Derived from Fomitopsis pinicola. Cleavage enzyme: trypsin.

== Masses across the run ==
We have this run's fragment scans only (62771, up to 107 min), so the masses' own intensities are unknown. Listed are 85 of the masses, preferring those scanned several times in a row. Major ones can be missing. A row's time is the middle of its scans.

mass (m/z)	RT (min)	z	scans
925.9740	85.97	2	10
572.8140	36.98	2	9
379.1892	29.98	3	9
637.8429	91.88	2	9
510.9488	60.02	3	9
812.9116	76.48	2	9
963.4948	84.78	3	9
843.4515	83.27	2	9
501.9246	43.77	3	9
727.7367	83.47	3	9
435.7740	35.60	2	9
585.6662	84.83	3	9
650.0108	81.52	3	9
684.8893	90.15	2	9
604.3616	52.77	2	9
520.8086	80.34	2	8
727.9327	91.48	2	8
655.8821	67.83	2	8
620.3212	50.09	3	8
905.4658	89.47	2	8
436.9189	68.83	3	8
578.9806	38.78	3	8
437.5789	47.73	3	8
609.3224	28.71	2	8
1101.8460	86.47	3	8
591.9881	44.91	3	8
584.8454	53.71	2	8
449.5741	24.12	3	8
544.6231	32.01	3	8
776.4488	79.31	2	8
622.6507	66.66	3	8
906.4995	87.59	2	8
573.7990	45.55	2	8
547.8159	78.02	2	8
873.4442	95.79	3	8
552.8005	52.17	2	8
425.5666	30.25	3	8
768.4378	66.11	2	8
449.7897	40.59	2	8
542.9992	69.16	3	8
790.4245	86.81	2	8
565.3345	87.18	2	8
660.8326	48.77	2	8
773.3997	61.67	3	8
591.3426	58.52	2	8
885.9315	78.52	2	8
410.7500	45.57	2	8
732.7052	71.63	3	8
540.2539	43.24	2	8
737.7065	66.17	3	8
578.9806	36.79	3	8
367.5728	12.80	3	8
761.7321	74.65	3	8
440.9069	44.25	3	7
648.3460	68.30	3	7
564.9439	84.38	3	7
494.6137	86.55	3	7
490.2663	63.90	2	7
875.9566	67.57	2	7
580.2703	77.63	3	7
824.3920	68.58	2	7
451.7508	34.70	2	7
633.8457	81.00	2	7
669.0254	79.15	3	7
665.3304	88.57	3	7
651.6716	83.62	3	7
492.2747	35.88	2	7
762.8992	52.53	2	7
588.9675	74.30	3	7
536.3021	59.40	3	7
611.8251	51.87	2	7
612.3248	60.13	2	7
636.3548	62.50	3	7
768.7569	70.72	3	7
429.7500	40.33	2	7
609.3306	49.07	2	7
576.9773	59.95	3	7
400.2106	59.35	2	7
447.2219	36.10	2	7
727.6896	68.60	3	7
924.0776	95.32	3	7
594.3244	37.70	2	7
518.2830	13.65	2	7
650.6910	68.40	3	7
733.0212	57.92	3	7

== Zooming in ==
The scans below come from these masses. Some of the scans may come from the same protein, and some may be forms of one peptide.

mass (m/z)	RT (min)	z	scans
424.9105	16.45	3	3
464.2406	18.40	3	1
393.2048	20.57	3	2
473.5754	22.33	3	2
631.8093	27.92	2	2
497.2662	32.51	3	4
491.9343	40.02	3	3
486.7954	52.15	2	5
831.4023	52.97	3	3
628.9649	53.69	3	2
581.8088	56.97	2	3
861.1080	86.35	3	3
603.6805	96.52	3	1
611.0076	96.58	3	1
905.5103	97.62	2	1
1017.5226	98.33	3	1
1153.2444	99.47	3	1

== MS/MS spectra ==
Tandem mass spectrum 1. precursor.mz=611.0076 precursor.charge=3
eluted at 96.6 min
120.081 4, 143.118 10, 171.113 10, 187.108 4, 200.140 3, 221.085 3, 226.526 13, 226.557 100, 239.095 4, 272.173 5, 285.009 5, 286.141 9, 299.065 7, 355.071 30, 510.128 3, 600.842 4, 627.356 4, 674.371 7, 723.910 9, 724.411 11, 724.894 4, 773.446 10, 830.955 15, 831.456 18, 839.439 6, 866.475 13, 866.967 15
Peak labels:
| m/z | ion |
|---|---|
| 272.173 | y2 |
| 627.356 | y5 |
| 600.842 | y10++ |
| 674.371 | y11++ |
| 723.910 | y12++ |
| 773.446 | y13++ |
| 830.955 | y14++ |
| 866.475 | y15++ |
| 171.113 | b2 |
| 286.141 | b3 |
| 143.118 | a2 |
| 120.081 | F immonium |
| 724.411 | y12++ 13C |
| 831.456 | y14++ 13C |
Proposed peptide: VADVVFILIPDQVQPR + a sodium ion in place of a proton (+21.982 Da) (site open), probability 0.90
Protein: Acetohydroxy-acid reductoisomerase (FOMPIDRAFT_1028183, S8G0C6, Fomitopsis schrenkii)

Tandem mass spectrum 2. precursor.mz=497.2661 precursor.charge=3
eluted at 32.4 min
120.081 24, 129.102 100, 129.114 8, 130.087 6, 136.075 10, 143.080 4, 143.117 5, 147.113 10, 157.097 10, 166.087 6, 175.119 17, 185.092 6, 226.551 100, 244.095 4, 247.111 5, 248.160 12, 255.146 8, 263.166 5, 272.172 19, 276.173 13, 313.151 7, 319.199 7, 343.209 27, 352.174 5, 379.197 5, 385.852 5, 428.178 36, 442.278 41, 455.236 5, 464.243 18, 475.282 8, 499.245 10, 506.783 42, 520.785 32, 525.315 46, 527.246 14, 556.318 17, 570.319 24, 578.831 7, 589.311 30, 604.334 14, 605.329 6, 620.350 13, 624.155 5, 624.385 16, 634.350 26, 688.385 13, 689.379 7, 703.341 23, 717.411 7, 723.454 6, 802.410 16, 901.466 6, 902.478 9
Peak labels:
| m/z | ion |
|---|---|
| 175.119 | y1 |
| 272.172 | y2 |
| 343.209 | y3 |
| 442.278 | y4 |
| 589.311 | y5 |
| 688.385 | y6 |
| 902.478 | y8 |
| 276.173 | b2 |
| 703.341 | b6 |
| 352.174 | b6++ |
| 802.410 | b7 |
| 255.146 | y2-NH3 |
| 525.315 | y5-CH4SO |
| 624.385 | y6-CH4SO |
| 723.454 | y7-CH4SO |
| 313.151 | int PSQ |
| 428.178 | int PSQD |
| 527.246 | int PSQDV |
| 120.081 | F immonium |
| 129.114 | R immonium |
Proposed peptide: FKPSQDVVM[Oxidation]VAPR, probability 0.99
Protein: Acetohydroxy-acid reductoisomerase (FOMPIDRAFT_1028183, S8G0C6, Fomitopsis schrenkii)

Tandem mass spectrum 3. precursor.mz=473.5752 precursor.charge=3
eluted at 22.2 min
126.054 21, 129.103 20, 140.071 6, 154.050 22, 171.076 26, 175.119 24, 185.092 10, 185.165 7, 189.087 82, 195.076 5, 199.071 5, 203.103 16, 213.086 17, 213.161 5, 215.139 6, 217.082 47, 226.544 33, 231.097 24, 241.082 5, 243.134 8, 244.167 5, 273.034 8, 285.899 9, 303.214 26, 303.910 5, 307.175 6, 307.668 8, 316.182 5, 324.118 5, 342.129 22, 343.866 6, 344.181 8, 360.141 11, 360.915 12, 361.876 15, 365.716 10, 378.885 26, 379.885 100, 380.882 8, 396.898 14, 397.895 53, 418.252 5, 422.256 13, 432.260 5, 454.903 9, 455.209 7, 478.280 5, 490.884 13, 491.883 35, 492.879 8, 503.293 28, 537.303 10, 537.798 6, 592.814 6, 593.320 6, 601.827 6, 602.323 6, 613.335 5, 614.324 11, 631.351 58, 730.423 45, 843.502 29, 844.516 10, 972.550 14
Peak labels:
| m/z | ion |
|---|---|
| 175.119 | y1 |
| 303.214 | y2 |
| 432.260 | y3 |
| 503.293 | y4 |
| 631.351 | y5 |
| 316.182 | y5++ |
| 730.423 | y6 |
| 365.716 | y6++ |
| 843.502 | y7 |
| 422.256 | y7++ |
| 972.550 | y8 |
| 537.303 | y9++ |
| 601.827 | y10++ |
| 217.082 | b2 |
| 613.335 | y5-H2O |
| 614.324 | y5-NH3 |
| 307.175 | y5-H2O++ |
| 307.668 | y5-NH3++ |
| 592.814 | y10-H2O++ |
| 593.320 | y10-NH3++ |
| 199.071 | b2-H2O |
| 189.087 | a2 |
| 185.165 | int LV-CO |
| 203.103 | int ET-CO |
| 213.086 | int ET-H2O |
| 213.161 | int LV |
| 215.139 | int EL-CO |
| 231.097 | int ET |
| 243.134 | int EL |
| 342.129 | int EET-H2O |
| 344.181 | int TEL |
| 360.141 | int EET |
Proposed peptide: SEETELVQAEKR, probability 0.99
Protein: Acetohydroxy-acid reductoisomerase (FOMPIDRAFT_1028183, S8G0C6, Fomitopsis schrenkii)

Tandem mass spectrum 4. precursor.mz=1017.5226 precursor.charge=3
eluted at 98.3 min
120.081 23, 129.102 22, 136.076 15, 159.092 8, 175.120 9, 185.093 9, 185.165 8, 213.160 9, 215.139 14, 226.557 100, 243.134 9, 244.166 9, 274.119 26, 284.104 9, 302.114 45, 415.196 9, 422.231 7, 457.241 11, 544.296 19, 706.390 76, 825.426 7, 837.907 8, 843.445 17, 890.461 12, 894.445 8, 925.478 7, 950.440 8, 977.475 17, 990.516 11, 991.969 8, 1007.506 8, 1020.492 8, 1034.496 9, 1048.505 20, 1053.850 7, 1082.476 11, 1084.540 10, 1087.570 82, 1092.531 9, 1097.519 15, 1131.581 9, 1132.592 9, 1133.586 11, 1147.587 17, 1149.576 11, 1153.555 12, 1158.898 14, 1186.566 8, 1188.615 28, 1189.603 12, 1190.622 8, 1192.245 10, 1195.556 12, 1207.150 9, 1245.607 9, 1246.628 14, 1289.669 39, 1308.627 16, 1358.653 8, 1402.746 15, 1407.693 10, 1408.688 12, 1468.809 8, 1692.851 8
Peak labels:
| m/z | ion |
|---|---|
| 457.241 | y3 |
| 977.475 | y8 |
| 1048.505 | y9 |
| 1147.587 | y10 |
| 1246.628 | y11 |
| 1020.492 | b9 |
| 129.102 | y1-H2O |
| 1358.653 | b12-H2O |
| 837.907 | b15-NH3++ |
| 894.445 | b16-NH3++ |
| 120.081 | F immonium |
| 136.076 | Y immonium |
Proposed peptide: VFNETFAPNLKDDVTIVVASGYNVYFK, probability 0.60
Protein: Acetohydroxy-acid reductoisomerase (FOMPIDRAFT_1028183, S8G0C6, Fomitopsis schrenkii), if the peptide is right

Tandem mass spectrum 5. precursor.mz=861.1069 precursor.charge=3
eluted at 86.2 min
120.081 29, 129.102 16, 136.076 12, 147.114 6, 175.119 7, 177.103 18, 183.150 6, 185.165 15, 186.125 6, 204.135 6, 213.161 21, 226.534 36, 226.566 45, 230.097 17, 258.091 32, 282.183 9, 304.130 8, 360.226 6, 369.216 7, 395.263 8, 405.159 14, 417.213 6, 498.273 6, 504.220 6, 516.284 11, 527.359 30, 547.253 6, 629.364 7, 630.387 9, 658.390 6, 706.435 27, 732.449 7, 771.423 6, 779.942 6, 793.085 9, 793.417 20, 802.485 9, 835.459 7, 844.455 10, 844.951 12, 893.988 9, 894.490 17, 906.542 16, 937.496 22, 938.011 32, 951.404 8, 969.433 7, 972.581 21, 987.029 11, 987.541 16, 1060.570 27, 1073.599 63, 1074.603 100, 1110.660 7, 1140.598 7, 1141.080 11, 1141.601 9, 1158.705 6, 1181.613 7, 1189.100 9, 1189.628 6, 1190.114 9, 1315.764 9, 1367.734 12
Peak labels:
| m/z | ion |
|---|---|
| 175.119 | y1 |
| 630.387 | y6 |
| 802.485 | y8 |
| 972.581 | y10 |
| 1315.764 | y14 |
| 658.390 | y14++ |
| 779.942 | y16++ |
| 844.455 | y17++ |
| 893.988 | y18++ |
| 937.496 | y19++ |
| 987.029 | y20++ |
| 1060.570 | y21++ |
| 1140.598 | y22++ |
| 1189.100 | y23++ |
| 771.423 | y16-NH3++ |
| 835.459 | y17-H2O++ |
| 177.103 | a2 |
| 405.159 | int FPC[Carbamidomethyl] |
| 120.081 | F immonium |
| 844.951 | y17++ 13C |
| 894.490 | y18++ 13C |
Proposed peptide: GFPC[Carbamidomethyl]FVSVEQDGTGKGLATALALSR, probability 0.99
Protein: Acetohydroxy-acid reductoisomerase (FOMPIDRAFT_1028183, S8G0C6, Fomitopsis schrenkii)

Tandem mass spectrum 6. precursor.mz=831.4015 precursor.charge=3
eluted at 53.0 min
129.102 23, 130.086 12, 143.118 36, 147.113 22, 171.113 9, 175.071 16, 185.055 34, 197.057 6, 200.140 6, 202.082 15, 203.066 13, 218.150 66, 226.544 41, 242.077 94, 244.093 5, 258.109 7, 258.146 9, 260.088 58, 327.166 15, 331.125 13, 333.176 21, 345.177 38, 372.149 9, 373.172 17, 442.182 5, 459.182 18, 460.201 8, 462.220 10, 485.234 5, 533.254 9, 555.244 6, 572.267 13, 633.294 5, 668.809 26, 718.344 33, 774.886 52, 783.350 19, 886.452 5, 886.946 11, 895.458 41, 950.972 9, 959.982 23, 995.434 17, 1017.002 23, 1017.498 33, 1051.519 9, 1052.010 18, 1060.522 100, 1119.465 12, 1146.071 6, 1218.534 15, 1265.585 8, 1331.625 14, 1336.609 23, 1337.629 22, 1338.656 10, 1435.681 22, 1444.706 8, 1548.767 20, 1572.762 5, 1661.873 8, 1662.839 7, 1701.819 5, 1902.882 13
Peak labels:
| m/z | ion |
|---|---|
| 147.113 | y1 |
| 218.150 | y2 |
| 333.176 | y3 |
| 462.220 | y4 |
| 533.254 | y5 |
| 783.350 | y7 |
| 995.434 | y9 |
| 1265.585 | y11 |
| 633.294 | y11++ |
| 1336.609 | y12 |
| 668.809 | y12++ |
| 1435.681 | y13 |
| 718.344 | y13++ |
| 1548.767 | y14 |
| 774.886 | y14++ |
| 895.458 | y16++ |
| 959.982 | y17++ |
| 1017.002 | y18++ |
| 1060.522 | y19++ |
| 203.066 | b2 |
| 260.088 | b3 |
| 373.172 | b4 |
| 460.201 | b5 |
| 129.102 | y1-H2O |
| 130.086 | y1-NH3 |
| 200.140 | y2-H2O |
| 886.452 | y16-H2O++ |
| 886.946 | y16-NH3++ |
| 950.972 | y17-H2O++ |
| 1051.519 | y19-H2O++ |
| 1052.010 | y19-NH3++ |
| 185.055 | b2-H2O |
| 242.077 | b3-H2O |
| 175.071 | a2 |
| 345.177 | a4 |
| 143.118 | int GI-CO |
| 171.113 | int GI |
| 202.082 | int SN |
| 244.093 | int NE |
| 258.109 | int EQ |
| 258.146 | int SGI |
| 331.125 | int SNE |
| 372.149 | int NEQ |
| 459.182 | int SNEQ |
| 485.234 | int NEQI |
| 1017.498 | y18++ 13C |
Proposed peptide: DSGISNEQIIVANRPDSYAEDAK, probability 0.99
Protein: Acetohydroxy-acid reductoisomerase (FOMPIDRAFT_1028183, S8G0C6, Fomitopsis schrenkii)

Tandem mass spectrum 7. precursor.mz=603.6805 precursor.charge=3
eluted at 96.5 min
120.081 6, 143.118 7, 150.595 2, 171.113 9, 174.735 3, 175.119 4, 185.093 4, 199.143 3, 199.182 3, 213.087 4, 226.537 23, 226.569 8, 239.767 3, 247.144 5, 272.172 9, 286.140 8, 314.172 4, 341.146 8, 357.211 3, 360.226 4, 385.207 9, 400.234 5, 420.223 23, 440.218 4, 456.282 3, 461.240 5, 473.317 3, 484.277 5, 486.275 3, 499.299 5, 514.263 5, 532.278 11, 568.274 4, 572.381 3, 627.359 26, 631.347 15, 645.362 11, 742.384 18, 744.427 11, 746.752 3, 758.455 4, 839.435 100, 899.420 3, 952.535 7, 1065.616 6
Against scan 1, the neutral mass is about 21.98 Da lighter. The peaks in common include that scan's b2, b3, y2 and y5.
Peak labels:
| m/z | ion |
|---|---|
| 175.119 | y1 |
| 272.172 | y2 |
| 400.234 | y3 |
| 499.299 | y4 |
| 627.359 | y5 |
| 742.384 | y6 |
| 839.435 | y7 |
| 420.223 | y7++ |
| 1065.616 | y9 |
| 171.113 | b2 |
| 286.140 | b3 |
| 385.207 | b4 |
| 484.277 | b5 |
| 631.347 | b6 |
| 744.427 | b7 |
| 143.118 | a2 |
| 357.211 | a4 |
| 456.282 | a5 |
| 185.093 | int PD-CO |
| 199.143 | int VV |
| 213.087 | int PD |
| 247.144 | int VF |
| 314.172 | int DVV |
| 341.146 | int PDQ |
| 360.226 | int VFI |
| 440.218 | int PDQV |
| 461.240 | int DVVF |
| 568.274 | int PDQVQ |
| 120.081 | F immonium |
Proposed peptide: VADVVFILIPDQVQPR, probability 0.99
Protein: Acetohydroxy-acid reductoisomerase (FOMPIDRAFT_1028183, S8G0C6, Fomitopsis schrenkii)

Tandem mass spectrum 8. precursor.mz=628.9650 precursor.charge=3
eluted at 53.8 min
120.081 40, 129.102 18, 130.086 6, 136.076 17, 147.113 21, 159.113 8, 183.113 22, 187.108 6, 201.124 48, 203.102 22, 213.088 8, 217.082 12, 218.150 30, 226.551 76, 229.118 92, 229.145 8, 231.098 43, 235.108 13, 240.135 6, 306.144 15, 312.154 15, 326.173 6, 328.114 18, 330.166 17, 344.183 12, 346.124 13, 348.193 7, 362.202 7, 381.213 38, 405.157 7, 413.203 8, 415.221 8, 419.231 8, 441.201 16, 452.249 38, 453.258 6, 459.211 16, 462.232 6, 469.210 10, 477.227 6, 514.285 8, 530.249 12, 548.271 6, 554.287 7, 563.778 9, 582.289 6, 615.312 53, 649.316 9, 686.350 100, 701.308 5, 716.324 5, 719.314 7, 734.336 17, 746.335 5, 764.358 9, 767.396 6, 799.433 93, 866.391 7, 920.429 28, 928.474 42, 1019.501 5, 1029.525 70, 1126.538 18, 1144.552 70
Peak labels:
| m/z | ion |
|---|---|
| 147.113 | y1 |
| 362.202 | y4 |
| 477.227 | y5 |
| 734.336 | y7 |
| 920.429 | y9 |
| 1019.501 | y10 |
| 462.232 | b4 |
| 719.314 | b6 |
| 866.391 | b7 |
| 129.102 | y1-H2O |
| 130.086 | y1-NH3 |
| 187.108 | y2-NH3 |
| 459.211 | y5-H2O |
| 716.324 | y7-H2O |
| 240.135 | b2-H2O |
| 701.308 | b6-H2O |
| 120.081 | F immonium |
Proposed peptide: EKGFPC[Carbamidomethyl]FVSVEQDGTGK, probability 0.90
Protein: Acetohydroxy-acid reductoisomerase (FOMPIDRAFT_1028183, S8G0C6, Fomitopsis schrenkii)
Probable second peptide in the scan: IDTELAYAYAK/2 at m/z 629.32, with y2 218.150, b2 229.118, b3 330.166, y3 381.213, y4 452.249, y5 615.312, y6 686.350, y7 799.433, y8 928.474, y9 1029.525, y10 1144.552

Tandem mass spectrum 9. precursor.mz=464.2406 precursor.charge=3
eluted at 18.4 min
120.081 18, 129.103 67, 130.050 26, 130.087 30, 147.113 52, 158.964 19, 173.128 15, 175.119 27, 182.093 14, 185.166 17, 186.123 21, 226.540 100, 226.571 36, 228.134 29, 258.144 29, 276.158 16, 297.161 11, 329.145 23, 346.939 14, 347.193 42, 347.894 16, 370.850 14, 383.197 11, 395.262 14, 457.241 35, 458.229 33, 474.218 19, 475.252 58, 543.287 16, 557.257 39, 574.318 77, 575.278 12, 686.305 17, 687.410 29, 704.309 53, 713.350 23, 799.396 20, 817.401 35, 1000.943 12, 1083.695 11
Peak labels:
| m/z | ion |
|---|---|
| 147.113 | y1 |
| 276.158 | y2 |
| 347.193 | y3 |
| 475.252 | y4 |
| 574.318 | y5 |
| 687.410 | y6 |
| 474.218 | b4 |
| 575.278 | b5 |
| 704.309 | b6 |
| 817.401 | b7 |
| 129.103 | y1-H2O |
| 130.087 | y1-NH3 |
| 258.144 | y2-H2O |
| 457.241 | y4-H2O |
| 557.257 | b5-H2O |
| 686.305 | b6-H2O |
| 799.396 | b7-H2O |
| 458.229 | precursor-H2O+++ |
| 228.134 | int VQ |
| 329.145 | int QAE |
Proposed peptide: KSEETELVQAEK, probability 0.99
Protein: Acetohydroxy-acid reductoisomerase (FOMPIDRAFT_1028183, S8G0C6, Fomitopsis schrenkii)

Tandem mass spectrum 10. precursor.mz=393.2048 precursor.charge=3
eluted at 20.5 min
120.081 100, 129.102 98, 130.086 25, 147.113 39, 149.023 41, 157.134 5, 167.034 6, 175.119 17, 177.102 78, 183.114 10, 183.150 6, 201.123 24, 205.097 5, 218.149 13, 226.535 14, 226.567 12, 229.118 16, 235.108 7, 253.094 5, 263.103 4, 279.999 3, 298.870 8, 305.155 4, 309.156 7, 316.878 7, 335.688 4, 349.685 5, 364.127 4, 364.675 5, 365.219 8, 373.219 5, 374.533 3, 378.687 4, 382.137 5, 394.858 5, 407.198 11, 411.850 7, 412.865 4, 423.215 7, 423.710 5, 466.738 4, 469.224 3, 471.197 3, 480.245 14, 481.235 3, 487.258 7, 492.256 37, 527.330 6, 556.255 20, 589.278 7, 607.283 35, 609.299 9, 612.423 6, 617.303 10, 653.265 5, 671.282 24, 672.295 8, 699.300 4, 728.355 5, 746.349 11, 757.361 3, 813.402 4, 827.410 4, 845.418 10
Peak labels:
| m/z | ion |
|---|---|
| 147.113 | y1 |
| 218.149 | y2 |
| 365.219 | y3 |
| 183.114 | y3++ |
| 480.245 | y4 |
| 617.303 | y5 |
| 309.156 | y5++ |
| 746.349 | y6 |
| 845.418 | y7 |
| 423.215 | y7++ |
| 487.258 | y8++ |
| 205.097 | b2 |
| 349.685 | b6++ |
| 407.198 | b7++ |
| 129.102 | y1-H2O |
| 130.086 | y1-NH3 |
| 201.123 | y2-NH3 |
| 364.675 | y6-H2O++ |
| 827.410 | y7-H2O |
| 177.102 | a2 |
| 229.118 | int VE |
| 235.108 | int DF-CO |
| 253.094 | int HD |
| 263.103 | int DF |
| 364.127 | int EHD-H2O |
| 382.137 | int EHD |
| 471.197 | int HDFA |
| 120.081 | F immonium |
Proposed peptide: GFKVEHDFAK, probability 0.99
Protein: Acetohydroxy-acid reductoisomerase (FOMPIDRAFT_1028183, S8G0C6, Fomitopsis schrenkii)

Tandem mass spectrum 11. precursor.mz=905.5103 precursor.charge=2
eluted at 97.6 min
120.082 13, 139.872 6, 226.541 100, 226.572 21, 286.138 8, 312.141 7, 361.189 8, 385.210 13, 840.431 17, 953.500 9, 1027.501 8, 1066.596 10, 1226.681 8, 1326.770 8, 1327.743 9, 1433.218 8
Peak labels:
| m/z | ion |
|---|---|
| 840.431 | y7 |
| 953.500 | y8 |
| 1066.596 | y9 |
| 1326.770 | y11 |
| 286.138 | b3 |
| 385.210 | b4 |
| 120.082 | F immonium |
Proposed peptide: VADVVFILIPDQ[Deamidated]VQPR, probability 0.45 or VADVVFILIPDQVQ[Deamidated]PR, probability 0.40
Same sequence; the site is what is uncertain.
Protein: Acetohydroxy-acid reductoisomerase (FOMPIDRAFT_1028183, S8G0C6, Fomitopsis schrenkii)

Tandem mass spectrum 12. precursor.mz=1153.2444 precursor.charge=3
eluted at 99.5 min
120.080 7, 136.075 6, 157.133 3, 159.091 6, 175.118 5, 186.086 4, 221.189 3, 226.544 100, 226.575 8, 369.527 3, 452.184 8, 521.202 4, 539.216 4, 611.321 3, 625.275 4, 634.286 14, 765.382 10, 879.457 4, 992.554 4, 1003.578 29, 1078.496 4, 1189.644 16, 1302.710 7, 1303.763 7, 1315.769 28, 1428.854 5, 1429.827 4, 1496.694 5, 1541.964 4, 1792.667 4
Peak labels:
| m/z | ion |
|---|---|
| 175.118 | y1 |
| 1003.578 | y8 |
| 1189.644 | y9 |
| 1078.496 | b11 |
| 120.080 | F immonium |
| 136.075 | Y immonium |
| 159.091 | W immonium |
Proposed peptide: AGAIASSVYEETAMDLFAEQALWPNIIMLFR, probability 0.60
Protein: Acetohydroxy-acid reductoisomerase (FOMPIDRAFT_1028183, S8G0C6, Fomitopsis schrenkii), if the peptide is right

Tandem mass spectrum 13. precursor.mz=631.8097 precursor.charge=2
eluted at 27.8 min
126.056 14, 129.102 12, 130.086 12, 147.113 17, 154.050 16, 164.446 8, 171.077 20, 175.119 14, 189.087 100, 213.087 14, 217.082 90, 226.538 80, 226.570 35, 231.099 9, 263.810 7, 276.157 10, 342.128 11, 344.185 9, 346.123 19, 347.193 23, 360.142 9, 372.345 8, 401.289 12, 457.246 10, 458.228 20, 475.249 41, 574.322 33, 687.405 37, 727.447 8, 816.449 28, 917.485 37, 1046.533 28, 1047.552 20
Relative to scan 9, the neutral mass is about 128.10 Da lighter. Recurring here: scan 9's y1, y2, y3, y4, y5 and y6. Shifted by that mass: scan 9's b4 to 346.123 (b3 here).
Peak labels:
| m/z | ion |
|---|---|
| 147.113 | y1 |
| 276.157 | y2 |
| 347.193 | y3 |
| 475.249 | y4 |
| 574.322 | y5 |
| 687.405 | y6 |
| 816.449 | y7 |
| 917.485 | y8 |
| 1046.533 | y9 |
| 217.082 | b2 |
| 346.123 | b3 |
| 129.102 | y1-H2O |
| 130.086 | y1-NH3 |
| 457.246 | y4-H2O |
| 458.228 | y4-NH3 |
| 189.087 | a2 |
| 213.087 | int ET-H2O |
| 231.099 | int ET |
| 342.128 | int EET-H2O |
| 344.185 | int TEL |
| 360.142 | int EET |
Proposed peptide: SEETELVQAEK, probability 0.99
Protein: Acetohydroxy-acid reductoisomerase (FOMPIDRAFT_1028183, S8G0C6, Fomitopsis schrenkii)

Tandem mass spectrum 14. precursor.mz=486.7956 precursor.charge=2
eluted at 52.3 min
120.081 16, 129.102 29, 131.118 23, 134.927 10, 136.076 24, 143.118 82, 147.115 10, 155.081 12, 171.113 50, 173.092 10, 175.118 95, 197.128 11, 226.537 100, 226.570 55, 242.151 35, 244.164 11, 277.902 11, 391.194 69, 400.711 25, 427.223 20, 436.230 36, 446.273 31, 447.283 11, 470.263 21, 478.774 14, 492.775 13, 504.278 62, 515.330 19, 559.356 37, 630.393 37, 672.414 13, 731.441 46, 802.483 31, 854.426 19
Relative to scan 5, the neutral mass is about 1608.72 Da lighter. Recurring here: that scan's y1, y6 and y8.
Peak labels:
| m/z | ion |
|---|---|
| 175.118 | y1 |
| 446.273 | y4 |
| 559.356 | y5 |
| 630.393 | y6 |
| 731.441 | y7 |
| 802.483 | y8 |
| 171.113 | b2 |
| 242.151 | b3 |
| 143.118 | a2 |
| 155.081 | int AT-H2O |
| 173.092 | int AT |
Proposed peptide: GLATALALSR, probability 0.98
Protein: Acetohydroxy-acid reductoisomerase (FOMPIDRAFT_1028183, S8G0C6, Fomitopsis schrenkii)

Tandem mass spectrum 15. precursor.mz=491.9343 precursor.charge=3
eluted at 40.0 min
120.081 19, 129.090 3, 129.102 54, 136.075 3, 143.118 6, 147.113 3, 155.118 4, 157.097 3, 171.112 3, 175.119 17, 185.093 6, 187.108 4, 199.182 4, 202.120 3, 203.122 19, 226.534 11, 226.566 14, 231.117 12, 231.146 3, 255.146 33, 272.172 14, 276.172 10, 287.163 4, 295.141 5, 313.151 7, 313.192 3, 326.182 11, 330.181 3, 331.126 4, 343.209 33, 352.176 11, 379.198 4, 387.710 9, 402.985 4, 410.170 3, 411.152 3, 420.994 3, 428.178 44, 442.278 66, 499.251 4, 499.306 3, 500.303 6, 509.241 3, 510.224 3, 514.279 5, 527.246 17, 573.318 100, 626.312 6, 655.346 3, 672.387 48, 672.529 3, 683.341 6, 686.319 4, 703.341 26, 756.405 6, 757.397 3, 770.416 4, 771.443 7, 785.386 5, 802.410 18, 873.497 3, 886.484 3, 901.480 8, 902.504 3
Relative to scan 2, this peptide measures about 16.00 Da lighter. Recurring here: that scan's b2, b6, b6++, b7, y1, y2, y3 and y4. Moved by the same mass: that scan's y5 to 573.318, y6 to 672.387, y8 to 886.484.
Peak labels:
| m/z | ion |
|---|---|
| 175.119 | y1 |
| 272.172 | y2 |
| 343.209 | y3 |
| 442.278 | y4 |
| 573.318 | y5 |
| 287.163 | y5++ |
| 672.387 | y6 |
| 886.484 | y8 |
| 276.172 | b2 |
| 703.341 | b6 |
| 352.176 | b6++ |
| 802.410 | b7 |
| 901.480 | b8 |
| 255.146 | y2-NH3 |
| 326.182 | y3-NH3 |
| 655.346 | y12-NH3++ |
| 686.319 | b6-NH3 |
| 785.386 | b7-NH3 |
| 143.118 | int VA-CO |
| 157.097 | int PS-CO |
| 171.112 | int VA |
| 185.093 | int PS |
| 203.122 | int VM-CO |
| 231.117 | int VM |
| 295.141 | int PSQ-H2O |
| 313.151 | int PSQ |
| 331.126 | int SQD |
| 428.178 | int PSQD |
| 527.246 | int PSQDV |
| 626.312 | int PSQDVV |
| 120.081 | F immonium |
Proposed peptide: FKPSQDVVMVAPR, probability 0.98
Protein: Acetohydroxy-acid reductoisomerase (FOMPIDRAFT_1028183, S8G0C6, Fomitopsis schrenkii)

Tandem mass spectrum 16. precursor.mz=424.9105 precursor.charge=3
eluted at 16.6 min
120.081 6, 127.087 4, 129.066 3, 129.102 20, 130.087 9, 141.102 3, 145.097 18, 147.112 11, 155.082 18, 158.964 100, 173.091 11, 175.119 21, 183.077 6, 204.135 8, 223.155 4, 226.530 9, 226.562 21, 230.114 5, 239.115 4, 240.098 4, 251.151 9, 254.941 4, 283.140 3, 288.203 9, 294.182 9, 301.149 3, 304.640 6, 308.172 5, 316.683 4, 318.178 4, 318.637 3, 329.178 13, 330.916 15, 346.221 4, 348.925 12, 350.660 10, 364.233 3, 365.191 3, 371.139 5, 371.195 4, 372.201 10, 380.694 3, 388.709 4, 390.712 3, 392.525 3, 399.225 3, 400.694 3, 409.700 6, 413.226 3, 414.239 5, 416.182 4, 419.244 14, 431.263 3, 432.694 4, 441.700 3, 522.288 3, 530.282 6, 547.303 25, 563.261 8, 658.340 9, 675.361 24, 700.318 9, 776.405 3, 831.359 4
Peak labels:
| m/z | ion |
|---|---|
| 147.112 | y1 |
| 204.135 | y2 |
| 318.178 | y3 |
| 431.263 | y4 |
| 251.151 | b2 |
| 364.233 | b3 |
| 308.172 | b5++ |
| 372.201 | b6++ |
| 129.102 | y1-H2O |
| 130.087 | y1-NH3 |
| 301.149 | y3-NH3 |
| 414.239 | y4-NH3 |
| 346.221 | b3-H2O |
| 413.226 | b7-NH3++ |
| 223.155 | a2 |
Proposed peptide: HILHNQVLNGK, probability 0.90
Protein: Acetohydroxy-acid reductoisomerase (FOMPIDRAFT_1028183, S8G0C6, Fomitopsis schrenkii)

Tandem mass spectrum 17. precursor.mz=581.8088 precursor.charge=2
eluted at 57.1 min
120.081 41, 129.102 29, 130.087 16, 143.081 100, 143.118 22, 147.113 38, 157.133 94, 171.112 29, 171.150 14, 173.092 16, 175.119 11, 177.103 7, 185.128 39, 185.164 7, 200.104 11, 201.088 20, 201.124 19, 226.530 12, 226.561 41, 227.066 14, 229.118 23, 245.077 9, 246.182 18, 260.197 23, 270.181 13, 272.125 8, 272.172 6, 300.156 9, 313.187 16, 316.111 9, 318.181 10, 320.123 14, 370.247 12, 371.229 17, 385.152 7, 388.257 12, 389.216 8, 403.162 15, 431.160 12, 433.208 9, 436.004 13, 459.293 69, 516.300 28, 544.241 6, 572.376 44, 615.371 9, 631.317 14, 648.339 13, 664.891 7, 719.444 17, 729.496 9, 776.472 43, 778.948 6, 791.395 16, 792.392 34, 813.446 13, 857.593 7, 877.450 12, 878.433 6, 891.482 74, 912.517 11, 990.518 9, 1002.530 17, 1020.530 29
Peak labels:
| m/z | ion |
|---|---|
| 147.113 | y1 |
| 260.197 | y2 |
| 388.257 | y3 |
| 459.293 | y4 |
| 572.376 | y5 |
| 719.444 | y6 |
| 776.472 | y7 |
| 1020.530 | y9 |
| 143.081 | b2 |
| 272.125 | b3 |
| 129.102 | y1-H2O |
| 130.087 | y1-NH3 |
| 370.247 | y3-H2O |
| 371.229 | y3-NH3 |
| 1002.530 | y9-H2O |
| 157.133 | int IA-CO |
| 173.092 | int AE-CO |
| 185.128 | int IA |
| 200.104 | int AQ |
| 201.088 | int AE |
| 227.066 | int ED-H2O |
| 245.077 | int ED |
| 313.187 | int IAQ |
| 318.181 | int GFI |
| 320.123 | int DGF |
| 389.216 | int GFIA |
| 433.208 | int DGFI |
| 120.081 | F immonium |
Proposed peptide: AAEDGFIAQLK, probability 0.99
Protein: Acetohydroxy-acid reductoisomerase (FOMPIDRAFT_1028183, S8G0C6, Fomitopsis schrenkii)

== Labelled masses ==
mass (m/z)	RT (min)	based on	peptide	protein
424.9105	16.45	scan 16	HILHNQVLNGK	Acetohydroxy-acid reductoisomerase (S8G0C6)
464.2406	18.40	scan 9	KSEETELVQAEK	Acetohydroxy-acid reductoisomerase (S8G0C6)
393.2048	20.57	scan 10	GFKVEHDFAK	Acetohydroxy-acid reductoisomerase (S8G0C6)
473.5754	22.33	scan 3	SEETELVQAEKR	Acetohydroxy-acid reductoisomerase (S8G0C6)
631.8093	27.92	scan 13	SEETELVQAEK	Acetohydroxy-acid reductoisomerase (S8G0C6)
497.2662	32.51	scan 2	FKPSQDVVM[Oxidation]VAPR	Acetohydroxy-acid reductoisomerase (S8G0C6)
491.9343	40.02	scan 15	FKPSQDVVMVAPR	Acetohydroxy-acid reductoisomerase (S8G0C6)
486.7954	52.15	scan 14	GLATALALSR	Acetohydroxy-acid reductoisomerase (S8G0C6)
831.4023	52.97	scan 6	DSGISNEQIIVANRPDSYAEDAK	Acetohydroxy-acid reductoisomerase (S8G0C6)
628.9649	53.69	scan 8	EKGFPC[Carbamidomethyl]FVSVEQDGTGK	Acetohydroxy-acid reductoisomerase (S8G0C6)
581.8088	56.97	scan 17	AAEDGFIAQLK	Acetohydroxy-acid reductoisomerase (S8G0C6)
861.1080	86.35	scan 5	GFPC[Carbamidomethyl]FVSVEQDGTGKGLATALALSR	Acetohydroxy-acid reductoisomerase (S8G0C6)
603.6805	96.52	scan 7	VADVVFILIPDQVQPR	Acetohydroxy-acid reductoisomerase (S8G0C6)
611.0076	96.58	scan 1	VADVVFILIPDQVQPR with a sodium ion in place of a proton (+21.982 Da) (unlocalised)	Acetohydroxy-acid reductoisomerase (S8G0C6)
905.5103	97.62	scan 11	VADVVFILIPDQ[Deamidated]VQPR (site uncertain)	Acetohydroxy-acid reductoisomerase (S8G0C6)
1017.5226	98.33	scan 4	VFNETFAPNLKDDVTIVVASGYNVYFK (uncertain)	Acetohydroxy-acid reductoisomerase (S8G0C6), if the peptide is right
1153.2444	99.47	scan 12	AGAIASSVYEETAMDLFAEQALWPNIIMLFR (uncertain)	Acetohydroxy-acid reductoisomerase (S8G0C6), if the peptide is right

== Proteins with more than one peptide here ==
- Scans 1, 2, 3, 5, 6, 7, 8, 9, 10, 11, 13, 14, 15, 16 and 17: 12 peptides of Acetohydroxy-acid reductoisomerase (FOMPIDRAFT_1028183, S8G0C6, Fomitopsis schrenkii). These scans cover residues 40-62, 65-74, 78-93, 124-136, 149-175, 245-255, 283-293 and 320-332 of its 341 residues. Scans 4 and 12 may belong here too.